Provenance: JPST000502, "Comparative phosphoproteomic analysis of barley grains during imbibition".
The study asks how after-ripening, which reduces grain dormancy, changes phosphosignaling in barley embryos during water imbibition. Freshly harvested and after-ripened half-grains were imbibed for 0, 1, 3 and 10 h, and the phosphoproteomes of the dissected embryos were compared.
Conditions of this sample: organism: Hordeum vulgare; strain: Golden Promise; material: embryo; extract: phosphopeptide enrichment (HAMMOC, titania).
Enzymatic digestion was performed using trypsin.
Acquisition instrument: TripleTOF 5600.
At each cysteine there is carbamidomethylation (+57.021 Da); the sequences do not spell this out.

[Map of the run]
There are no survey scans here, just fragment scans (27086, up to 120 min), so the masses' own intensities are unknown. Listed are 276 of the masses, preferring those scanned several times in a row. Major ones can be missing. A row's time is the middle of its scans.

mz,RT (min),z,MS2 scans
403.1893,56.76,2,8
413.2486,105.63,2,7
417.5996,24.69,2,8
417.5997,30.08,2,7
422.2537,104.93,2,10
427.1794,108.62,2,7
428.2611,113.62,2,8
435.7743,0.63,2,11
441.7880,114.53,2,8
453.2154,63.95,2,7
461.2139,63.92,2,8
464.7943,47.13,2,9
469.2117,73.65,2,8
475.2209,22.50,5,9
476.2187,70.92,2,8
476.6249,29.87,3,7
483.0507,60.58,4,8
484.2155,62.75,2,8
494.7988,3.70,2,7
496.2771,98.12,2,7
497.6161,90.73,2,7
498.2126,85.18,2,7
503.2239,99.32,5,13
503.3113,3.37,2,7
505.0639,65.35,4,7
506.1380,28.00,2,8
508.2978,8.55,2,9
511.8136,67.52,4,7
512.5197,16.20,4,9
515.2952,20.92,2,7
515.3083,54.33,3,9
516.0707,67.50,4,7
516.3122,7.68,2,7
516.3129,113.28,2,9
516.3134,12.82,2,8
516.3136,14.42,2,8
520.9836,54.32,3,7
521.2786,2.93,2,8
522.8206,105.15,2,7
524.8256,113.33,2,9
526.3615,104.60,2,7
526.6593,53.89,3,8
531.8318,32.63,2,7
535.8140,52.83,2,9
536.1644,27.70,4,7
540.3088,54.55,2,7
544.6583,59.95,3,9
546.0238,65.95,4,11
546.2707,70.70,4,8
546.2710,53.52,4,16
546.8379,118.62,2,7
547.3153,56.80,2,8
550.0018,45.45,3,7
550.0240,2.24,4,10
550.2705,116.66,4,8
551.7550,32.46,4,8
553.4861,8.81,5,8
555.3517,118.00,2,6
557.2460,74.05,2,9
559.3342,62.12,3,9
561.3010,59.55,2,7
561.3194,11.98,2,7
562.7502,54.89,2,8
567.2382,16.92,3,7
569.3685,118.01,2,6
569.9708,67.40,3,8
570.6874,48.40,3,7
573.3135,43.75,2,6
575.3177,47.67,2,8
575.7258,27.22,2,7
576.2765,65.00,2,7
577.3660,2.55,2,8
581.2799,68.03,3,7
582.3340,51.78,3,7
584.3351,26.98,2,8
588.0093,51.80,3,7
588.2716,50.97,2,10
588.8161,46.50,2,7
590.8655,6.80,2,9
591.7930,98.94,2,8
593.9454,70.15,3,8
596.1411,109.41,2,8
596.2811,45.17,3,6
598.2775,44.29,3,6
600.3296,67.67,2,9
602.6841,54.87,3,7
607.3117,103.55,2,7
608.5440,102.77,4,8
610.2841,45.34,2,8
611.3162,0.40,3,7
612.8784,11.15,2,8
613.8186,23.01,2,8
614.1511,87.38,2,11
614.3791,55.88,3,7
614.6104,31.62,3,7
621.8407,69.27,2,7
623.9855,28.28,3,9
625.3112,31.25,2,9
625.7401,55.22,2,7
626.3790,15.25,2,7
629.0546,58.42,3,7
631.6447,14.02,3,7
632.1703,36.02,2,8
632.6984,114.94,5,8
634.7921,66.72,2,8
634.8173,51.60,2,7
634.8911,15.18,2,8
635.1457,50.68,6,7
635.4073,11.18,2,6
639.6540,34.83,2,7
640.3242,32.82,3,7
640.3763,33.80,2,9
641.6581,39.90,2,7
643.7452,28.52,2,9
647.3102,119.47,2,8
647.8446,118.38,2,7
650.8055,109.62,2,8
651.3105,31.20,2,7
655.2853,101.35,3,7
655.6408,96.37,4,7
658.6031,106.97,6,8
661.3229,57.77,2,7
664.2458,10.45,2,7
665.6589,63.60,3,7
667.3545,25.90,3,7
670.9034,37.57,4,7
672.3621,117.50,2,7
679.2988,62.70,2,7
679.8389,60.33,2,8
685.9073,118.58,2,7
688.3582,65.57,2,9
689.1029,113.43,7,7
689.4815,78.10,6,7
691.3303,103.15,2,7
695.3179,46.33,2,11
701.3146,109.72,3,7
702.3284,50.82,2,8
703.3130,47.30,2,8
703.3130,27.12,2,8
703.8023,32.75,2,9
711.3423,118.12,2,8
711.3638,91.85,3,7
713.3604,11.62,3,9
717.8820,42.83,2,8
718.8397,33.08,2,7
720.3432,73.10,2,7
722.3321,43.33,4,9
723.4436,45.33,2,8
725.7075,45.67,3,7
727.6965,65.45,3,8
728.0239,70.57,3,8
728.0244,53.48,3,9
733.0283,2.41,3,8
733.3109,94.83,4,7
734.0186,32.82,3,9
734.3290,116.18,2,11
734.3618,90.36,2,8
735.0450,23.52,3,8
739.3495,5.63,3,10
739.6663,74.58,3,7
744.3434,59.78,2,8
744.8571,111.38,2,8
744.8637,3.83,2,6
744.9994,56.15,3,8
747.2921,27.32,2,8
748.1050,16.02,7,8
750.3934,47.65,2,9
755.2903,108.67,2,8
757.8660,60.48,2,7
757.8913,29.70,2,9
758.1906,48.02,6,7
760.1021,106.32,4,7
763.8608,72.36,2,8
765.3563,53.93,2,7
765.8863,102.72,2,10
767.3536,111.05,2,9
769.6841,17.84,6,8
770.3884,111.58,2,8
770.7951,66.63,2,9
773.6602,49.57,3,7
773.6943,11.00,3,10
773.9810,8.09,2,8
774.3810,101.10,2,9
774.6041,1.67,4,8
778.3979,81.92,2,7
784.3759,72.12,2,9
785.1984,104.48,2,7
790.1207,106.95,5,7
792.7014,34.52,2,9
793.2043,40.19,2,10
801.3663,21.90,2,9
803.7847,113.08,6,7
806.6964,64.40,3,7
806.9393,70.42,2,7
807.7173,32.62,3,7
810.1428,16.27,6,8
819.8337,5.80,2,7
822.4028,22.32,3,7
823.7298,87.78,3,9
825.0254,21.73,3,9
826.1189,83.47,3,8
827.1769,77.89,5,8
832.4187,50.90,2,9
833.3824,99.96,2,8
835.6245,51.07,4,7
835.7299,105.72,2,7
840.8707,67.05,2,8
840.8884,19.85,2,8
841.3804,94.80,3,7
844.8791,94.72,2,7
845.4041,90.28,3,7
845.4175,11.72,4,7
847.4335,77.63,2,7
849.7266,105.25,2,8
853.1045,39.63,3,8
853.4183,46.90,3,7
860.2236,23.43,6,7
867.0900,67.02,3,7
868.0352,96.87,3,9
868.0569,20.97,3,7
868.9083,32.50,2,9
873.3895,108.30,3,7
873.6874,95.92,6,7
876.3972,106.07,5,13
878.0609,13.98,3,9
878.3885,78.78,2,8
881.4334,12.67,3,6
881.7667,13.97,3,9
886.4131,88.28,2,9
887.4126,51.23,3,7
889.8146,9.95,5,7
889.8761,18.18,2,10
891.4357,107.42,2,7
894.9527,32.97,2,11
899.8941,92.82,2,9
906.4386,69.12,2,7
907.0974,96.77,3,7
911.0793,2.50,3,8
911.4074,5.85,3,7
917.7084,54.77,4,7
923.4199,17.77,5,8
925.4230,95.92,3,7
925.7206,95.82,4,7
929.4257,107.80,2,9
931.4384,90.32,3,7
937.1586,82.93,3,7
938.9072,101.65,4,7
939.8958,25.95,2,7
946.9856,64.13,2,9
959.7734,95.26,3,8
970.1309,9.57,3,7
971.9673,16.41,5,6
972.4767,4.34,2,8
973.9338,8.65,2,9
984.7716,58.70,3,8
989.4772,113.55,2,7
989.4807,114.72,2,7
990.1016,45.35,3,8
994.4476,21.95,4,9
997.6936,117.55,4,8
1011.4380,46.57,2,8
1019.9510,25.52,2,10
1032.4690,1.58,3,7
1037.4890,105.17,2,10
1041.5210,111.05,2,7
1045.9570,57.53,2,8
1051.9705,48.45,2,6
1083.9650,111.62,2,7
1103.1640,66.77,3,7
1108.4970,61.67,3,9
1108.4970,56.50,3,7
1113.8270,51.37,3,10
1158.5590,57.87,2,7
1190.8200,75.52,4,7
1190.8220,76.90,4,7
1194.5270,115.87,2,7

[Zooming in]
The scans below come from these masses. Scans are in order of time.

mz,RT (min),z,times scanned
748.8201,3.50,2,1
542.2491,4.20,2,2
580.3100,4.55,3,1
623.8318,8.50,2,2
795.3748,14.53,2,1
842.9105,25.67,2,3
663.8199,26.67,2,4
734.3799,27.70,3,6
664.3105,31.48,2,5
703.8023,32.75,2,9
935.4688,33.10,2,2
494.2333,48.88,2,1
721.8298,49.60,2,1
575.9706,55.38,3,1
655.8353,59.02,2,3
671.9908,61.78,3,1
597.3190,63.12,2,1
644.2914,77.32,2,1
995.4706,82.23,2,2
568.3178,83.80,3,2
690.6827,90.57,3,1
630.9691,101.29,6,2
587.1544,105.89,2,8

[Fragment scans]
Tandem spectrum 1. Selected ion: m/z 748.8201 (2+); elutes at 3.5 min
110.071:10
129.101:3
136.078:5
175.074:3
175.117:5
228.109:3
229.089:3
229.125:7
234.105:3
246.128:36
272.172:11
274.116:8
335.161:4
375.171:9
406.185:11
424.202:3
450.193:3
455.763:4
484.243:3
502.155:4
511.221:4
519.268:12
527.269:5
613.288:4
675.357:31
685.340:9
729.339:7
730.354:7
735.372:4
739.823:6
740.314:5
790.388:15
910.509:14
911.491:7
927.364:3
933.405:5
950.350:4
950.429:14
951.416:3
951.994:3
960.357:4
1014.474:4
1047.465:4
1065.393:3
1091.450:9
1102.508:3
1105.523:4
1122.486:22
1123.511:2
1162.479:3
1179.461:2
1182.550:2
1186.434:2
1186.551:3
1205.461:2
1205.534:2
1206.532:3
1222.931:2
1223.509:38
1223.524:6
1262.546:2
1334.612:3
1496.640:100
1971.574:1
Ion assignments: {"1223.509": "y11", "246.128": "a2", "675.357": "y6", "1122.486": "y10", "790.388": "y7", "950.429": "y8", "519.268": "y4", "406.185": "y3", "1091.450": "b10", "375.171": "b3", "739.823": "parent-H2O 2+", "933.405": "y8-NH3", "175.117": "y1", "740.314": "parent-NH3 2+", "960.357": "b9-H2O", "1162.479": "b11"}
Peptide call: CITGDCN(deam)GVLACR
Estimated confidence: very strong

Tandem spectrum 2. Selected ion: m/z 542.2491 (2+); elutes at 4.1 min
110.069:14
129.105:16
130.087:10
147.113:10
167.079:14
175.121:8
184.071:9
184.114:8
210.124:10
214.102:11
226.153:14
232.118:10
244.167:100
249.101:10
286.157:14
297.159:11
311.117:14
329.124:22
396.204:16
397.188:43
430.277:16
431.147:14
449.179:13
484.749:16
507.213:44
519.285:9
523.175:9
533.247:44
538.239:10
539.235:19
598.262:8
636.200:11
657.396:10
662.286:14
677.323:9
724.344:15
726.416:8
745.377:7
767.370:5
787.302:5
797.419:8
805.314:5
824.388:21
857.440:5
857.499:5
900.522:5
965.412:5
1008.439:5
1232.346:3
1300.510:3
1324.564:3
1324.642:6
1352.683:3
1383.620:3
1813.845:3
Ion assignments: {"244.167": "y2", "533.247": "parent-H2O 2+", "329.124": "b3-H3PO4", "824.388": "y7", "226.153": "y2-H2O", "130.087": "y1-NH3", "147.113": "y1", "657.396": "y6", "726.416": "y7-H3PO4", "857.440": "y8-H3PO4"}
Peptide call: QMS(ph)INSVPK
Estimated confidence: strong

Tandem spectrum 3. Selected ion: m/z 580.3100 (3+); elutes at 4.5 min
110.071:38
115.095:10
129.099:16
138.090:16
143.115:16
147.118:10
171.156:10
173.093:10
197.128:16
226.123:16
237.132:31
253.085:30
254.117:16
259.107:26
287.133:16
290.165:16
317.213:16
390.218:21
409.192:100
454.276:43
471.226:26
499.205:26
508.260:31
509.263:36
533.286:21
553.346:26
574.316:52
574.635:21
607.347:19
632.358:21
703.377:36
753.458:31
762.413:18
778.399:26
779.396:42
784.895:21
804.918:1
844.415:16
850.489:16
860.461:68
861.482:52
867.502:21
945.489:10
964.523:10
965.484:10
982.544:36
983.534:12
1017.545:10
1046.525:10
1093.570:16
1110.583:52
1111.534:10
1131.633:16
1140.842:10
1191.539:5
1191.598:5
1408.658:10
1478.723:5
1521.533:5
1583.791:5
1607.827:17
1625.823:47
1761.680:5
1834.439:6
Ion assignments: {"1110.583": "y10", "1625.823": "y16", "454.276": "y4", "110.071": "immonium H", "982.544": "y9", "753.458": "y7", "553.346": "y5", "784.895": "y15 2+", "574.635": "parent-NH3 3+", "867.502": "y8", "1607.827": "y16-H2O", "1093.570": "y10-NH3", "143.115": "a2", "317.213": "y3", "850.489": "y8-NH3", "964.523": "y9-H2O", "804.918": "y16-NH3 2+"}
Peptide call: IGSGSNIQDNSLVHVAK
Estimated confidence: very strong

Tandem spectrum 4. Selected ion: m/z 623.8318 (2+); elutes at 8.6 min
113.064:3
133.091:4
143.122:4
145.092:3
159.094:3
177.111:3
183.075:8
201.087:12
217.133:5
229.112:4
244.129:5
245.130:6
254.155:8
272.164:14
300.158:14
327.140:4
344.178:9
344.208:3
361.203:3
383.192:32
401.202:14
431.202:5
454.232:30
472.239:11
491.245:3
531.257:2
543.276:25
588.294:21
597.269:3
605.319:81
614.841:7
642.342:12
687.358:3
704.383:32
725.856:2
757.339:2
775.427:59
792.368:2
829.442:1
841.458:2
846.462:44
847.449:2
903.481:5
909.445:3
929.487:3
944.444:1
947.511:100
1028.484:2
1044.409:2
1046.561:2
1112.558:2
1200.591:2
Ion assignments: {"947.511": "y8", "605.319": "y4", "775.427": "y6", "846.462": "y7", "383.192": "b4-H2O", "704.383": "y5", "454.232": "b5-H2O", "543.276": "b6", "588.294": "y4-NH3", "272.164": "a3", "300.158": "b3", "401.202": "b4", "201.087": "b2", "642.342": "b7", "472.239": "b5", "183.075": "b2-H2O", "245.130": "int(PF)", "217.133": "int(PF-CO)", "244.129": "int(TAA)", "687.358": "y5-NH3", "159.094": "immonium W", "361.203": "y2", "491.245": "y3-NH3", "929.487": "y8-H2O", "1046.561": "y9", "829.442": "y7-NH3"}
Peptide call: (ac)-SAVTAAVPFWR
Estimated confidence: very strong

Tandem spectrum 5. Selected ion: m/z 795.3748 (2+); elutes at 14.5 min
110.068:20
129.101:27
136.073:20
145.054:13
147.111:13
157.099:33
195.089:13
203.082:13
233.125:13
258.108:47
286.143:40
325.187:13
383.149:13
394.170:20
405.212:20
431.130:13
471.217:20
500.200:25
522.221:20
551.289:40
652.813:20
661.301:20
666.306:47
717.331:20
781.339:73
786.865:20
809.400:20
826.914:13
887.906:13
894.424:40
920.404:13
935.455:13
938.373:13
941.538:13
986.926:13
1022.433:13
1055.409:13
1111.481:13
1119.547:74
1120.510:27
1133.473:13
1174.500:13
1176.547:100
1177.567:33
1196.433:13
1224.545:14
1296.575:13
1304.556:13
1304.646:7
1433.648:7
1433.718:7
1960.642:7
Ion assignments: {"1176.547": "y10", "1119.547": "y9", "781.339": "y6", "258.108": "int(EQ)", "666.306": "y5", "286.143": "b3", "551.289": "y4", "894.424": "y7", "157.099": "b2", "129.101": "a2", "405.212": "y3-NH3", "471.217": "b5", "652.813": "y11 2+", "717.331": "y12 2+", "786.865": "parent-NH3 2+", "809.400": "b8", "147.111": "y1", "1022.433": "b10-NH3", "1296.575": "b12", "1433.648": "y12"}
Peptide call: GVEQGPQIDDEQFK
Estimated confidence: very strong

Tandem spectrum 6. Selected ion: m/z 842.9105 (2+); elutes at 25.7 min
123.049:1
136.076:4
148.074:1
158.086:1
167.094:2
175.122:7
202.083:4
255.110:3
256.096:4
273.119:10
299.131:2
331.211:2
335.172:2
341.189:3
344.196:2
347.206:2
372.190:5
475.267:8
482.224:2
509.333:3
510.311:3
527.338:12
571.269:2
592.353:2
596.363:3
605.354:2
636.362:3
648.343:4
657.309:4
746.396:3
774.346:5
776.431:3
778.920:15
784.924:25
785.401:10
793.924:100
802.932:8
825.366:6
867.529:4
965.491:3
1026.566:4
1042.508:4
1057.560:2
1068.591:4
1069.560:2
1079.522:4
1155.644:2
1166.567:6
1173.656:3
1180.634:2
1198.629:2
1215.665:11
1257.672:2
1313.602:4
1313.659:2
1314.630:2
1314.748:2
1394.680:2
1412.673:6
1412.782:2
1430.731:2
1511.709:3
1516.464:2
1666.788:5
Ion assignments: {"793.924": "parent-H3PO4 2+", "527.338": "y4", "1215.665": "y11-H3PO4", "273.119": "b3", "175.122": "y1", "1166.567": "y10", "372.190": "b4", "774.346": "b8-NH3", "202.083": "b2", "256.096": "b3-NH3", "657.309": "y11 2+", "1079.522": "y9", "867.529": "y8-H3PO4", "1068.591": "y10-H3PO4", "965.491": "y8", "510.311": "y4-NH3", "255.110": "b3-H2O", "509.333": "y4-H2O", "596.363": "y5-H3PO4", "1313.659": "y11", "1394.680": "y12-H2O", "1314.748": "y12-H3PO4"}
Peptide call: NSAVFSNALSS(ph)PVRR
Estimated confidence: strong

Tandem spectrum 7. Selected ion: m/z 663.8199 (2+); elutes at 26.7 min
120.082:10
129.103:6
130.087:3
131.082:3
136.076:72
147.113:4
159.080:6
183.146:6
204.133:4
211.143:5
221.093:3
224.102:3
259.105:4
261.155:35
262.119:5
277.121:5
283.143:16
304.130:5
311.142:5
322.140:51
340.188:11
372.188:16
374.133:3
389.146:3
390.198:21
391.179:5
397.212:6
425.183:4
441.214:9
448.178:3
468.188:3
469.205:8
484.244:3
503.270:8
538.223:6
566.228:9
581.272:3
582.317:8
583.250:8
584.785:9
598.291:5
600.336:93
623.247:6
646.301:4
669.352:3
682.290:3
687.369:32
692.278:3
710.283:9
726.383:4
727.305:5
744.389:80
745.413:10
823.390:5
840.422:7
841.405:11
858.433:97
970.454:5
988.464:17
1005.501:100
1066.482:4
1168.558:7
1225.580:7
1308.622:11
Ion assignments: {"1005.501": "y10", "858.433": "y9", "600.336": "y6", "744.389": "y8", "136.076": "immonium Y", "322.140": "b3", "261.155": "y3", "687.369": "y7", "390.198": "y4", "988.464": "y10-NH3", "372.188": "y4-H2O", "283.143": "int(YF-CO)", "340.188": "int(PLE)", "841.405": "y9-NH3", "120.082": "immonium F", "566.228": "b5-NH3", "441.214": "a4", "710.283": "b7-NH3", "584.785": "y11 2+", "583.250": "b5", "469.205": "b4", "582.317": "y6-H2O", "1225.580": "y12", "1168.558": "y11", "840.422": "y9-H2O", "623.247": "b6-NH3", "129.103": "y1-H2O", "727.305": "b7", "304.130": "b3-H2O", "211.143": "int(PL)", "262.119": "int(FN)", "311.142": "int(YF)", "726.383": "y8-H2O", "259.105": "int(NGS)", "1066.482": "b10", "147.113": "y1", "425.183": "int(YFN)", "204.133": "y2", "130.087": "y1-NH3", "131.082": "a2", "669.352": "y7-H2O", "221.093": "int(GY)"}
Peptide call: TGYFNGSPLEGGK
Estimated confidence: very strong

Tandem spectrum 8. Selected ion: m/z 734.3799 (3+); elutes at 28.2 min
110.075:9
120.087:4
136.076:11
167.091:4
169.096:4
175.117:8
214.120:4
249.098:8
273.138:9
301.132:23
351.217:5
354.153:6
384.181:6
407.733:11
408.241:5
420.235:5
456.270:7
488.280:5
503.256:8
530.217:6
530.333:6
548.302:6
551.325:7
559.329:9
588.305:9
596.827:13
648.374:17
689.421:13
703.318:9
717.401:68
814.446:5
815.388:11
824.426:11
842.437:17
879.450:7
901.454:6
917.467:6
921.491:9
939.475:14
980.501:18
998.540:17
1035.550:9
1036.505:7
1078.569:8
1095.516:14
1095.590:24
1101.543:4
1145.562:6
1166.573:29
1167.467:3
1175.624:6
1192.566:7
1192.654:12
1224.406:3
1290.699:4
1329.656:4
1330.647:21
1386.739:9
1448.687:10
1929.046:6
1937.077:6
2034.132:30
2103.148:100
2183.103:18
Ion assignments: {"717.401": "b7-H3PO4", "2034.132": "y19", "1095.590": "y10", "998.540": "y9", "596.827": "y11 2+", "1192.654": "y11", "815.388": "b7", "407.733": "b8-H3PO4 2+", "1386.739": "y13", "559.329": "int(PPPPIG)", "588.305": "y11-NH3 2+", "175.117": "y1", "1078.569": "y10-NH3", "1937.077": "y18", "1175.624": "y11-NH3", "548.302": "y10 2+", "1929.046": "b19-H3PO4", "351.217": "int(PPR)", "420.235": "b4-H3PO4", "814.446": "b8-H3PO4"}
Peptide call: S(ph)PPRPSLPPPPPIGSSRPER
Estimated confidence: strong

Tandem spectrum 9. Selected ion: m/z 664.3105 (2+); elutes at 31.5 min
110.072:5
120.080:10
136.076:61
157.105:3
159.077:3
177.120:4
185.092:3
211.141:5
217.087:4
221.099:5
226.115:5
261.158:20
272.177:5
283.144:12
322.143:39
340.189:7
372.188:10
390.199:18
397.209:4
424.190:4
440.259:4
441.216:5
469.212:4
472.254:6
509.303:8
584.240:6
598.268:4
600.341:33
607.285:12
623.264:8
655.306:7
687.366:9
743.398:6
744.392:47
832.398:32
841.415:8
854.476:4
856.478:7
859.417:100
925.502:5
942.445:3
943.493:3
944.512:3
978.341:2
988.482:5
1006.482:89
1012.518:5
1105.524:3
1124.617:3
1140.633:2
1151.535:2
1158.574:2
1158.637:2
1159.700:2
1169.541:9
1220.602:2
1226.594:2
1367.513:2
Compared with scan 7, this peptide measures about 0.98 Da heavier. Recurring here: that scan's b3, b4, y3, y4, y6, y7 and y8. Shifted by that mass: that scan's b5 to 584.240, y9 to 859.417, y10 to 1006.482, y11 to 1169.541.
Ion assignments: {"859.417": "y9", "1006.482": "y10", "136.076": "immonium Y", "744.392": "y8", "322.143": "b3", "600.341": "y6", "261.158": "y3", "390.199": "y4", "372.188": "y4-H2O", "120.080": "immonium F", "1169.541": "y11", "687.366": "y7", "841.415": "y9-H2O", "655.306": "parent-H2O 2+", "340.189": "int(PLE)", "584.240": "b5", "988.482": "y10-H2O", "441.216": "a4", "397.209": "int(PLEG)", "469.212": "b4", "159.077": "b2", "185.092": "int(SP)", "1151.535": "y11-H2O"}
Peptide call: TGYFN(deam)GSPLEGGK
Estimated confidence: very strong

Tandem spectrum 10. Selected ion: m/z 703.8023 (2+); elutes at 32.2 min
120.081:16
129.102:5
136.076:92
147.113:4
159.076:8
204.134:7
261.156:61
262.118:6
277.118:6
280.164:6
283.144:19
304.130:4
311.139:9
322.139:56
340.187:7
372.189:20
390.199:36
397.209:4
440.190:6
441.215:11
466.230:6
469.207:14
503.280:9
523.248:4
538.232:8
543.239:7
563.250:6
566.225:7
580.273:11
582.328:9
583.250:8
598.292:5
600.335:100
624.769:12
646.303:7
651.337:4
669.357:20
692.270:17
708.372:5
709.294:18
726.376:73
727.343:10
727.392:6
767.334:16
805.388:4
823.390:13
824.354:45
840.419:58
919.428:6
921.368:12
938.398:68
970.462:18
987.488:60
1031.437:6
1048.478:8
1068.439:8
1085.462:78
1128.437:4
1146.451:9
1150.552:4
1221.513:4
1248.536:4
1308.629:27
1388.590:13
Against scan 7, the neutral mass is about 79.96 Da heavier. Shared peaks include scan 7's b3, b4, b5, y1, y2, y3, y4 and y6. Shifted by that mass: that scan's b10 to 1146.451, y7 to 767.334, y8 to 824.354, y9 to 938.398, y10 to 1085.462.
Ion assignments: {"600.335": "y6", "136.076": "immonium Y", "1085.462": "y10", "726.376": "y8-H3PO4", "938.398": "y9", "261.156": "y3", "987.488": "y10-H3PO4", "840.419": "y9-H3PO4", "322.139": "b3", "824.354": "y8", "390.199": "y4", "372.189": "y4-H2O", "669.357": "y7-H3PO4", "283.144": "int(YF-CO)", "709.294": "b7-H3PO4", "120.081": "immonium F", "767.334": "y7", "469.207": "b4", "624.769": "y11 2+", "921.368": "y9-NH3", "441.215": "a4", "1146.451": "b10", "582.328": "y6-H2O", "503.280": "y5", "311.139": "int(YF)", "583.250": "b5", "159.076": "b2", "1048.478": "b10-H3PO4", "1068.439": "y10-NH3", "340.187": "int(PLE)", "566.225": "b5-NH3", "543.239": "y10 2+", "204.134": "y2", "919.428": "b9-H3PO4", "262.118": "int(FN)", "129.102": "y1-H2O", "147.113": "y1", "1150.552": "y11-H3PO4", "397.209": "int(PLEG)", "304.130": "b3-H2O", "1248.536": "y11", "1128.437": "b10-H2O"}
Peptide call: TGYFNGS(ph)PLEGGK
Estimated confidence: very strong

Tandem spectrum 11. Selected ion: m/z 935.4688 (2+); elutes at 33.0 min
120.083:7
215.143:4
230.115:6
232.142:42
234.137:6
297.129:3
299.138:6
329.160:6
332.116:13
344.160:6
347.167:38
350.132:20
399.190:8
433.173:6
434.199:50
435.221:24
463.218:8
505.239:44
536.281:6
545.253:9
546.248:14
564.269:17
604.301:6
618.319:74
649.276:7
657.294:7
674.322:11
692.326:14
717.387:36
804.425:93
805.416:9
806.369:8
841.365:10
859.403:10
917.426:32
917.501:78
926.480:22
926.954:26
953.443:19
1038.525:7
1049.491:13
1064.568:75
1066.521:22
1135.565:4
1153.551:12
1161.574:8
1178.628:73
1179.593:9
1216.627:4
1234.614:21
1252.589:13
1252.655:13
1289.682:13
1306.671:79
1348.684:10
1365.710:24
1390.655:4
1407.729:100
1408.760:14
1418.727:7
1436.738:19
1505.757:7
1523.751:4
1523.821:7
Ion assignments: {"1407.729": "y13", "804.425": "y8", "1306.671": "y12", "917.501": "y9", "1064.568": "y10", "618.319": "y6", "1178.628": "y11", "434.199": "y4", "505.239": "y5", "232.142": "y2", "347.167": "y3", "717.387": "y7", "926.954": "parent-NH3 2+", "435.221": "a4", "1365.710": "b12", "1066.521": "b9", "926.480": "parent-H2O 2+", "1234.614": "b11-H2O", "350.132": "b3", "953.443": "b8", "1436.738": "b13", "564.269": "b5", "546.248": "b5-H2O", "692.326": "b6", "1049.491": "b9-NH3", "1153.551": "b10", "674.322": "b6-H2O", "1348.684": "b12-NH3", "463.218": "b4", "806.369": "b7", "1161.574": "y11-NH3", "1038.525": "a9", "1505.757": "b14-H2O", "1418.727": "b13-H2O", "120.083": "immonium F", "230.115": "int(TQ)", "1523.751": "b14"}
Peptide call: FSDITQNFLSVLASN(deam)GR
Estimated confidence: very strong

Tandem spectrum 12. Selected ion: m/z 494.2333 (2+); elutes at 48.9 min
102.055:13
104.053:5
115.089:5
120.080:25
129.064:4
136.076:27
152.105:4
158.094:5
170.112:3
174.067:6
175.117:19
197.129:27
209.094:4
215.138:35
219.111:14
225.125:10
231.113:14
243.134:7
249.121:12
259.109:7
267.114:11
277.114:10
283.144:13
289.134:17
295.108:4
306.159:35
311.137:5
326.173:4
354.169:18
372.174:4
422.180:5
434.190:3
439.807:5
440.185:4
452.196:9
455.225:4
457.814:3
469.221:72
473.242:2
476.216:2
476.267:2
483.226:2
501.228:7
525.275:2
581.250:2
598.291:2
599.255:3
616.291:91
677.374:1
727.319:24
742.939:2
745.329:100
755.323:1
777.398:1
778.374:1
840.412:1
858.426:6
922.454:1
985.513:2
Ion assignments: {"745.329": "y5", "616.291": "y4", "469.221": "y3", "306.159": "y2", "215.138": "a2", "136.076": "immonium Y", "120.080": "immonium F", "727.319": "y5-H2O", "175.117": "y1", "354.169": "b3-H2O", "289.134": "y2-NH3", "283.144": "int(FY-CO)", "102.055": "a1", "267.114": "int(YM-CO)", "225.125": "b2-H2O", "452.196": "y3-NH3", "243.134": "b2", "501.228": "b4-H2O", "858.426": "y6", "311.137": "int(FY)", "158.094": "y1-NH3", "104.053": "immonium M", "295.108": "int(YM)", "372.174": "b3", "599.255": "y4-NH3", "840.412": "y6-H2O"}
Peptide call: ELEFYMR
Estimated confidence: very strong

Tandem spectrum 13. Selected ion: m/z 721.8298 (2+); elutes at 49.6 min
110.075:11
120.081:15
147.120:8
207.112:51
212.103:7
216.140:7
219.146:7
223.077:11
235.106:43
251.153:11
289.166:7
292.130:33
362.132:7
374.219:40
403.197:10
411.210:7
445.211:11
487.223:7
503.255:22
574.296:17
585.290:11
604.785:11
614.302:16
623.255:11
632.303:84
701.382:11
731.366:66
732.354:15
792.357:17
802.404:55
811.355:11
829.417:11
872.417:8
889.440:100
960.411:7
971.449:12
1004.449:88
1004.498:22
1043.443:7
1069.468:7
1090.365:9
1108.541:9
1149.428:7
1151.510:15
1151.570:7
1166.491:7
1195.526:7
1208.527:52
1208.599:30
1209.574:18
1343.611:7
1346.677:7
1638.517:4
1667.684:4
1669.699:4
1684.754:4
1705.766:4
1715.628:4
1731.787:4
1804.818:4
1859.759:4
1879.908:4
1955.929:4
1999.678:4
Ion assignments: {"889.440": "y8", "1004.449": "y9", "632.303": "y5", "731.366": "y6", "802.404": "y7", "207.112": "a2", "235.106": "b2", "374.219": "y3", "292.130": "b3", "503.255": "y4", "120.081": "immonium F", "1151.510": "y10", "604.785": "y11 2+", "623.255": "b6-H2O", "811.355": "b8", "872.417": "y8-NH3", "1069.468": "b10"}
Peptide call: SFGFDSAVEEAQR
Estimated confidence: very strong

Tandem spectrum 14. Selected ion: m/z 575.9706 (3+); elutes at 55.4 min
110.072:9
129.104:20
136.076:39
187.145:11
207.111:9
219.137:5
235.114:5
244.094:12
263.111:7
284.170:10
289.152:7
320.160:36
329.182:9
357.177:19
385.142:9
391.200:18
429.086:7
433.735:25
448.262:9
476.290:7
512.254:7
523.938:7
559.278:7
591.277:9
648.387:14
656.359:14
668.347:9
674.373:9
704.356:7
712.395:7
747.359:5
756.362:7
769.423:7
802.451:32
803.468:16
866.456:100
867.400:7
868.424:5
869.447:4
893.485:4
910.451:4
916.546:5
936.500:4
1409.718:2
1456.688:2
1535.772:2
Ion assignments: {"866.456": "y8", "136.076": "immonium Y", "320.160": "b3", "433.735": "y8 2+", "129.104": "a2", "357.177": "int(AIGD)", "391.200": "b4", "648.387": "y6-CH4SO", "244.094": "int(GDA)", "284.170": "y2", "110.072": "immonium H", "668.347": "y13 2+", "512.254": "int(PGPM(ox)L)", "523.938": "y15 3+", "712.395": "y6", "747.359": "b8"}
Peptide call: GVYAIGDAIPGPM(ox)LAHK
Estimated confidence: strong

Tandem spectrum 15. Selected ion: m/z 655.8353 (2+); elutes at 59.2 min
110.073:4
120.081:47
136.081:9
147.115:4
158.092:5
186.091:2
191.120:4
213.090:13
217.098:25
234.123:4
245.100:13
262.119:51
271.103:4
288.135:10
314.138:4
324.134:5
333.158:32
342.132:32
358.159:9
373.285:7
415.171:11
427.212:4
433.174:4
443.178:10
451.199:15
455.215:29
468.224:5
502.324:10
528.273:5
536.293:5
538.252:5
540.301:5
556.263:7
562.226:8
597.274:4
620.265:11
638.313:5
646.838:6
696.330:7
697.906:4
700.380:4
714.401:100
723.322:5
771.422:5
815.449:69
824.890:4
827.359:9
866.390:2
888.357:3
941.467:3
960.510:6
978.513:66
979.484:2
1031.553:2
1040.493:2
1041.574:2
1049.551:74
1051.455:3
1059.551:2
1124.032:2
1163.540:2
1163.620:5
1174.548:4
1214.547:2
Ion assignments: {"714.401": "y6", "1049.551": "y9", "815.449": "y7", "978.513": "y8", "262.119": "b2", "120.081": "immonium F", "342.132": "int(PDE)", "333.158": "b3", "455.215": "int(PDEL)", "443.178": "int(TPDE)", "502.324": "y4", "358.159": "int(DEL)", "373.285": "y3", "646.838": "parent-H2O 2+", "960.510": "y8-H2O", "234.123": "a2", "147.115": "y1", "597.274": "b5", "1031.553": "y9-H2O"}
Peptide call: FNAYTPDELIK
Estimated confidence: very strong

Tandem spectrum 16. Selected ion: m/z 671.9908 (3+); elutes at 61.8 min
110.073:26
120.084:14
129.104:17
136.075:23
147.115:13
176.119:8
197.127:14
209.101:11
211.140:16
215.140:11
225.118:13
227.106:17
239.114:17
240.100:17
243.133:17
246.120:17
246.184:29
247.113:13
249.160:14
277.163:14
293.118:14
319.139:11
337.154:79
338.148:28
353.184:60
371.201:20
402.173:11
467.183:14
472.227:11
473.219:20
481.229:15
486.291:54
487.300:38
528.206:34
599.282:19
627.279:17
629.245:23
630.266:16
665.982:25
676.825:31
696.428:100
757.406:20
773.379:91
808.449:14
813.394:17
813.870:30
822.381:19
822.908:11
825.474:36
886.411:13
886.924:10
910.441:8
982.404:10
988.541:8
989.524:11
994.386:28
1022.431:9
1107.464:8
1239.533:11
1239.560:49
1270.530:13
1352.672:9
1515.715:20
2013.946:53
Ion assignments: {"773.379": "y6", "353.184": "b3-H2O", "2013.946": "parent", "1239.560": "y10", "528.206": "int(PEWD)", "676.825": "y11 2+", "813.870": "y13-NH3 2+", "246.184": "y2", "110.073": "immonium H", "665.982": "parent-H2O 3+", "136.075": "immonium Y", "1515.715": "y12", "822.381": "y13 2+", "627.279": "int(PEWDV)", "813.394": "y13-H2O 2+", "243.133": "b2", "147.115": "y1", "886.411": "y14 2+", "215.140": "a2", "1352.672": "y11", "910.441": "y7"}
Peptide call: ELQQYIAEEHPEWDVK
Estimated confidence: very strong

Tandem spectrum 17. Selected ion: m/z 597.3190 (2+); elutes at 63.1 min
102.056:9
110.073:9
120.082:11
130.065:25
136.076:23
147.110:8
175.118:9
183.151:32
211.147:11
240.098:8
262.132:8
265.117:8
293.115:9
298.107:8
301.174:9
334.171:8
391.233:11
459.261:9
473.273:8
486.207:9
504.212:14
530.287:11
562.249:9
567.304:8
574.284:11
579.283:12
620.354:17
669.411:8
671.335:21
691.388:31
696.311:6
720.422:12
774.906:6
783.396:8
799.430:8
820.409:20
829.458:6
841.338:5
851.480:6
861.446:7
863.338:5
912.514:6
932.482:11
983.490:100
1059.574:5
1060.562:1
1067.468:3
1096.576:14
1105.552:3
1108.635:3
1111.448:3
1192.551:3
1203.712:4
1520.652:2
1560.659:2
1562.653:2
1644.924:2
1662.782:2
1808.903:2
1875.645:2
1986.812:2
Ion assignments: {"983.490": "y8", "183.151": "a2", "691.388": "y6", "136.076": "immonium Y", "620.354": "y5", "1096.576": "y9", "120.082": "immonium F", "211.147": "b2", "574.284": "b5", "175.118": "y1", "102.056": "immonium E", "293.115": "int(YE)", "265.117": "int(YE-CO)"}
Peptide call: PIYEAFNAIR
Estimated confidence: very strong

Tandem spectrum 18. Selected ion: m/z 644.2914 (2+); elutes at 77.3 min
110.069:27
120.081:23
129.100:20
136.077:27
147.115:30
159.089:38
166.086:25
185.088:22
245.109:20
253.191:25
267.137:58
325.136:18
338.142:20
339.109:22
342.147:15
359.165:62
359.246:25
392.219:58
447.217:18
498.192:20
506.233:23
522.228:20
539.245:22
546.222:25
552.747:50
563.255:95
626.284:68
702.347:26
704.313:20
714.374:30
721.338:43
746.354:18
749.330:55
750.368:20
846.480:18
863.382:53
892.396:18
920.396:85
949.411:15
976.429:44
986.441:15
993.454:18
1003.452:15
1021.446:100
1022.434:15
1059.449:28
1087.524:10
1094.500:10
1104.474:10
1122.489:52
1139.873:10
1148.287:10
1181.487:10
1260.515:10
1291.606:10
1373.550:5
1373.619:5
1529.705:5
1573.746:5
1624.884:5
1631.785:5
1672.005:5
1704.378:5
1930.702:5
Ion assignments: {"1021.446": "b9", "563.255": "b5", "920.396": "b8", "359.165": "b3", "267.137": "y2", "749.330": "b6", "863.382": "b7", "1122.489": "b10", "552.747": "b10-H2O 2+", "721.338": "a6", "166.086": "y1", "546.222": "b5-NH3", "120.081": "immonium F", "506.233": "b4", "539.245": "y5", "522.228": "y5-NH3", "993.454": "a9", "342.147": "b3-NH3", "1003.452": "b9-H2O", "1104.474": "b10-H2O", "1094.500": "a10"}
Peptide call: RSDFGWNGTTF
Estimated confidence: very strong

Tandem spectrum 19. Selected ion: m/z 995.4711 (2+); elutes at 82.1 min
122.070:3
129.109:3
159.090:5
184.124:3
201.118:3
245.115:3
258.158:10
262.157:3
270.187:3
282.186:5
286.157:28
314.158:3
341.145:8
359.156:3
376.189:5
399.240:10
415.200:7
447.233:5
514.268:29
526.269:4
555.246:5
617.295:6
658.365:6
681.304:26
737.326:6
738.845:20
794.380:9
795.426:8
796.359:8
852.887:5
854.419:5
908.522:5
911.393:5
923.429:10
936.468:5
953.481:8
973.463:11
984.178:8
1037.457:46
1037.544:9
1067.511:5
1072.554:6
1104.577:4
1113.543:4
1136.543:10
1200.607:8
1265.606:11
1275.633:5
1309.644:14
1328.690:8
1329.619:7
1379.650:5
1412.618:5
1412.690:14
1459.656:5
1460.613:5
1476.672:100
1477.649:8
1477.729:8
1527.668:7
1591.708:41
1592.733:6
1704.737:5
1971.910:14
Ion assignments: {"1476.672": "y13", "1037.457": "y9", "1591.708": "y14", "514.268": "b4", "286.157": "b2", "681.304": "y6", "738.845": "y13 2+", "1309.644": "b11", "1412.690": "y13-CH4SO", "258.158": "a2", "923.429": "y8", "399.240": "b3", "1136.543": "y10", "794.380": "y7", "341.145": "int(PNE)", "796.359": "y14 2+", "953.481": "b8", "415.200": "int(WLD)", "852.887": "y15 2+", "376.189": "y3", "1379.650": "b12-NH3", "159.090": "immonium W", "447.233": "y4", "854.419": "b7", "1067.511": "b9", "1459.656": "y13-NH3"}
Peptide call: VWLDPNEVNEISM(ox)ANSR
Estimated confidence: very strong

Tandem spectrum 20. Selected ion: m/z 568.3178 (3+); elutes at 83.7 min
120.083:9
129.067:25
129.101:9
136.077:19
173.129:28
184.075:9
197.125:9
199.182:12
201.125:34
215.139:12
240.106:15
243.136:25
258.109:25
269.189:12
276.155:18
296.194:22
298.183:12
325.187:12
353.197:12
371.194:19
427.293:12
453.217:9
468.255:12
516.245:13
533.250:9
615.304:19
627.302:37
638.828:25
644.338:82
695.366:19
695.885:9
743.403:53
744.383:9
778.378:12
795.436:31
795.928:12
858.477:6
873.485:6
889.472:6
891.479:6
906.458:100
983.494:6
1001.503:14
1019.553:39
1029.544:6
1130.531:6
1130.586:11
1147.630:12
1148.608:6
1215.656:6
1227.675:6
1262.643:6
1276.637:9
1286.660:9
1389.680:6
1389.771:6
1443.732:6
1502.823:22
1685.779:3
Ion assignments: {"906.458": "y7", "644.338": "y5", "743.403": "y6", "1019.553": "y8", "627.302": "y5-NH3", "201.125": "b2", "795.436": "y13 2+", "173.129": "a2", "638.828": "y10 2+", "243.136": "int(LE)", "258.109": "int(EQ)", "296.194": "b3-H2O", "1502.823": "y12", "136.077": "immonium Y", "371.194": "int(LEQ)", "695.366": "y11 2+", "276.155": "y2", "215.139": "int(LE-CO)", "427.293": "b4", "468.255": "int(VPRD)", "1147.630": "y9", "1130.586": "y9-NH3", "129.101": "y1-H2O", "1276.637": "y10"}
Peptide call: LSLLEQIYVPRDEK
Estimated confidence: very strong

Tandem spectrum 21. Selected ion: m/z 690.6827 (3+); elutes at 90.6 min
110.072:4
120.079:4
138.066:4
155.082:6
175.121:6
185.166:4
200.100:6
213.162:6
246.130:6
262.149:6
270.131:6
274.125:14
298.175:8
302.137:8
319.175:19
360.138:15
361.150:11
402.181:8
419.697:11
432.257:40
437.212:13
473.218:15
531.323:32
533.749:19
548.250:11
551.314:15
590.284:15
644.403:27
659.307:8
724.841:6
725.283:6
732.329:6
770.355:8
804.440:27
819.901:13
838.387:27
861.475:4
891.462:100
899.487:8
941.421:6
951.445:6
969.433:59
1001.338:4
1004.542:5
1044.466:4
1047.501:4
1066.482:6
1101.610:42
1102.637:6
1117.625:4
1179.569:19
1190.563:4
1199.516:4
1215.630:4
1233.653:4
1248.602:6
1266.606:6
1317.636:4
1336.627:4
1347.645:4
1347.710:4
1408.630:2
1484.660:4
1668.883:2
Ion assignments: {"891.462": "y8", "969.433": "b8", "1101.610": "y10", "432.257": "y4", "531.323": "y5", "838.387": "b7", "644.403": "y6", "804.440": "y7", "319.175": "y3", "533.749": "b9 2+", "1179.569": "b10", "473.218": "b4", "551.314": "y10 2+", "590.284": "b10 2+", "274.125": "b2", "437.212": "int(AIHD)", "819.901": "b14 2+", "419.697": "b7 2+", "298.175": "int(PIS)", "402.181": "b3", "770.355": "b13 2+", "175.121": "y1", "213.162": "int(LV)", "246.130": "a2", "262.149": "y2", "1066.482": "b9", "1248.602": "b11-H2O", "1266.606": "b11", "1004.542": "y9", "110.072": "immonium H", "185.166": "int(LV-CO)", "1215.630": "y11-NH3", "1668.883": "y15", "1408.630": "b12-H2O"}
Peptide call: LCQAIHDMPISCLVIGSR
Estimated confidence: very strong

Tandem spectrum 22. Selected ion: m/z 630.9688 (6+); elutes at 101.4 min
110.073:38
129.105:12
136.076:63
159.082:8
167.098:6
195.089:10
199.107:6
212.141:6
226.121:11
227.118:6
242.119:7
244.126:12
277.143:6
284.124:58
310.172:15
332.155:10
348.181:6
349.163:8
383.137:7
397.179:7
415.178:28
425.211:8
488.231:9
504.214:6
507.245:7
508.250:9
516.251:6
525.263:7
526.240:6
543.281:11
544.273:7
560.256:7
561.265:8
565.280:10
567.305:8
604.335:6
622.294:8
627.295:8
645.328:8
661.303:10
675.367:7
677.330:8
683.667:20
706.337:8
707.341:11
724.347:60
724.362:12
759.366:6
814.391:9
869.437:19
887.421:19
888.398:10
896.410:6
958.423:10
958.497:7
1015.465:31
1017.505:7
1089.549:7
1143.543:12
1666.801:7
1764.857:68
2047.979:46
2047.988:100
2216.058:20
Ion assignments: {"1764.857": "b18", "136.076": "immonium Y", "724.347": "y6", "284.124": "int(PAD)", "2047.979": "b21", "110.073": "immonium H", "1015.465": "y9", "2216.058": "b23", "887.421": "y7", "310.172": "y2", "1143.543": "y11", "543.281": "int(PTTDK)", "565.280": "b17 3+", "195.089": "b2", "508.250": "y9 2+", "425.211": "y3", "706.337": "y6-H2O", "627.295": "y5", "349.163": "b4-H2O", "896.410": "b9", "199.107": "int(PT)", "759.366": "b8"}
Peptide call: HGTAHTGPHGHHRPAAAAPADPAYTGTGAGAYPTTDKY
Estimated confidence: strong

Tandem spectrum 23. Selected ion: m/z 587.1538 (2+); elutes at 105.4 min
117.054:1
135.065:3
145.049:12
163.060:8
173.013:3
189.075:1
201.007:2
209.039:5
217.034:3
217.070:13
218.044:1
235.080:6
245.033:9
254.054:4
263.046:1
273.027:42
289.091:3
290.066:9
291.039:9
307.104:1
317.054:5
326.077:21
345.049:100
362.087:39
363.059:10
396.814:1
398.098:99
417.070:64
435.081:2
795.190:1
Ion assignments: -
Peptide call: unidentified

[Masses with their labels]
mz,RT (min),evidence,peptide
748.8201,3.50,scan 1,CITGDCN(deam)GVLACR
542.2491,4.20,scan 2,QMS(ph)INSVPK
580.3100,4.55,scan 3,IGSGSNIQDNSLVHVAK
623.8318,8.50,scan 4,(ac)-SAVTAAVPFWR
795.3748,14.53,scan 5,GVEQGPQIDDEQFK
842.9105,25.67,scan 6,NSAVFSNALSS(ph)PVRR
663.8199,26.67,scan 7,TGYFNGSPLEGGK
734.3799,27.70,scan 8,S(ph)PPRPSLPPPPPIGSSRPER
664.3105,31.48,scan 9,TGYFN(deam)GSPLEGGK
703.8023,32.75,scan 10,TGYFNGS(ph)PLEGGK
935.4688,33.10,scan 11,FSDITQNFLSVLASN(deam)GR
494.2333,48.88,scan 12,ELEFYMR
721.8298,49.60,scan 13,SFGFDSAVEEAQR
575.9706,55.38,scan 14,GVYAIGDAIPGPM(ox)LAHK
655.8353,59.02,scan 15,FNAYTPDELIK
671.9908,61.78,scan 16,ELQQYIAEEHPEWDVK
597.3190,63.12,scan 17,PIYEAFNAIR
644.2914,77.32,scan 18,RSDFGWNGTTF
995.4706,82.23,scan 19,VWLDPNEVNEISM(ox)ANSR
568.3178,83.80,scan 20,LSLLEQIYVPRDEK
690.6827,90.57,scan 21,LCQAIHDMPISCLVIGSR
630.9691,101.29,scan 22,HGTAHTGPHGHHRPAAAAPADPAYTGTGAGAYPTTDKY
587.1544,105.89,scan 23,no label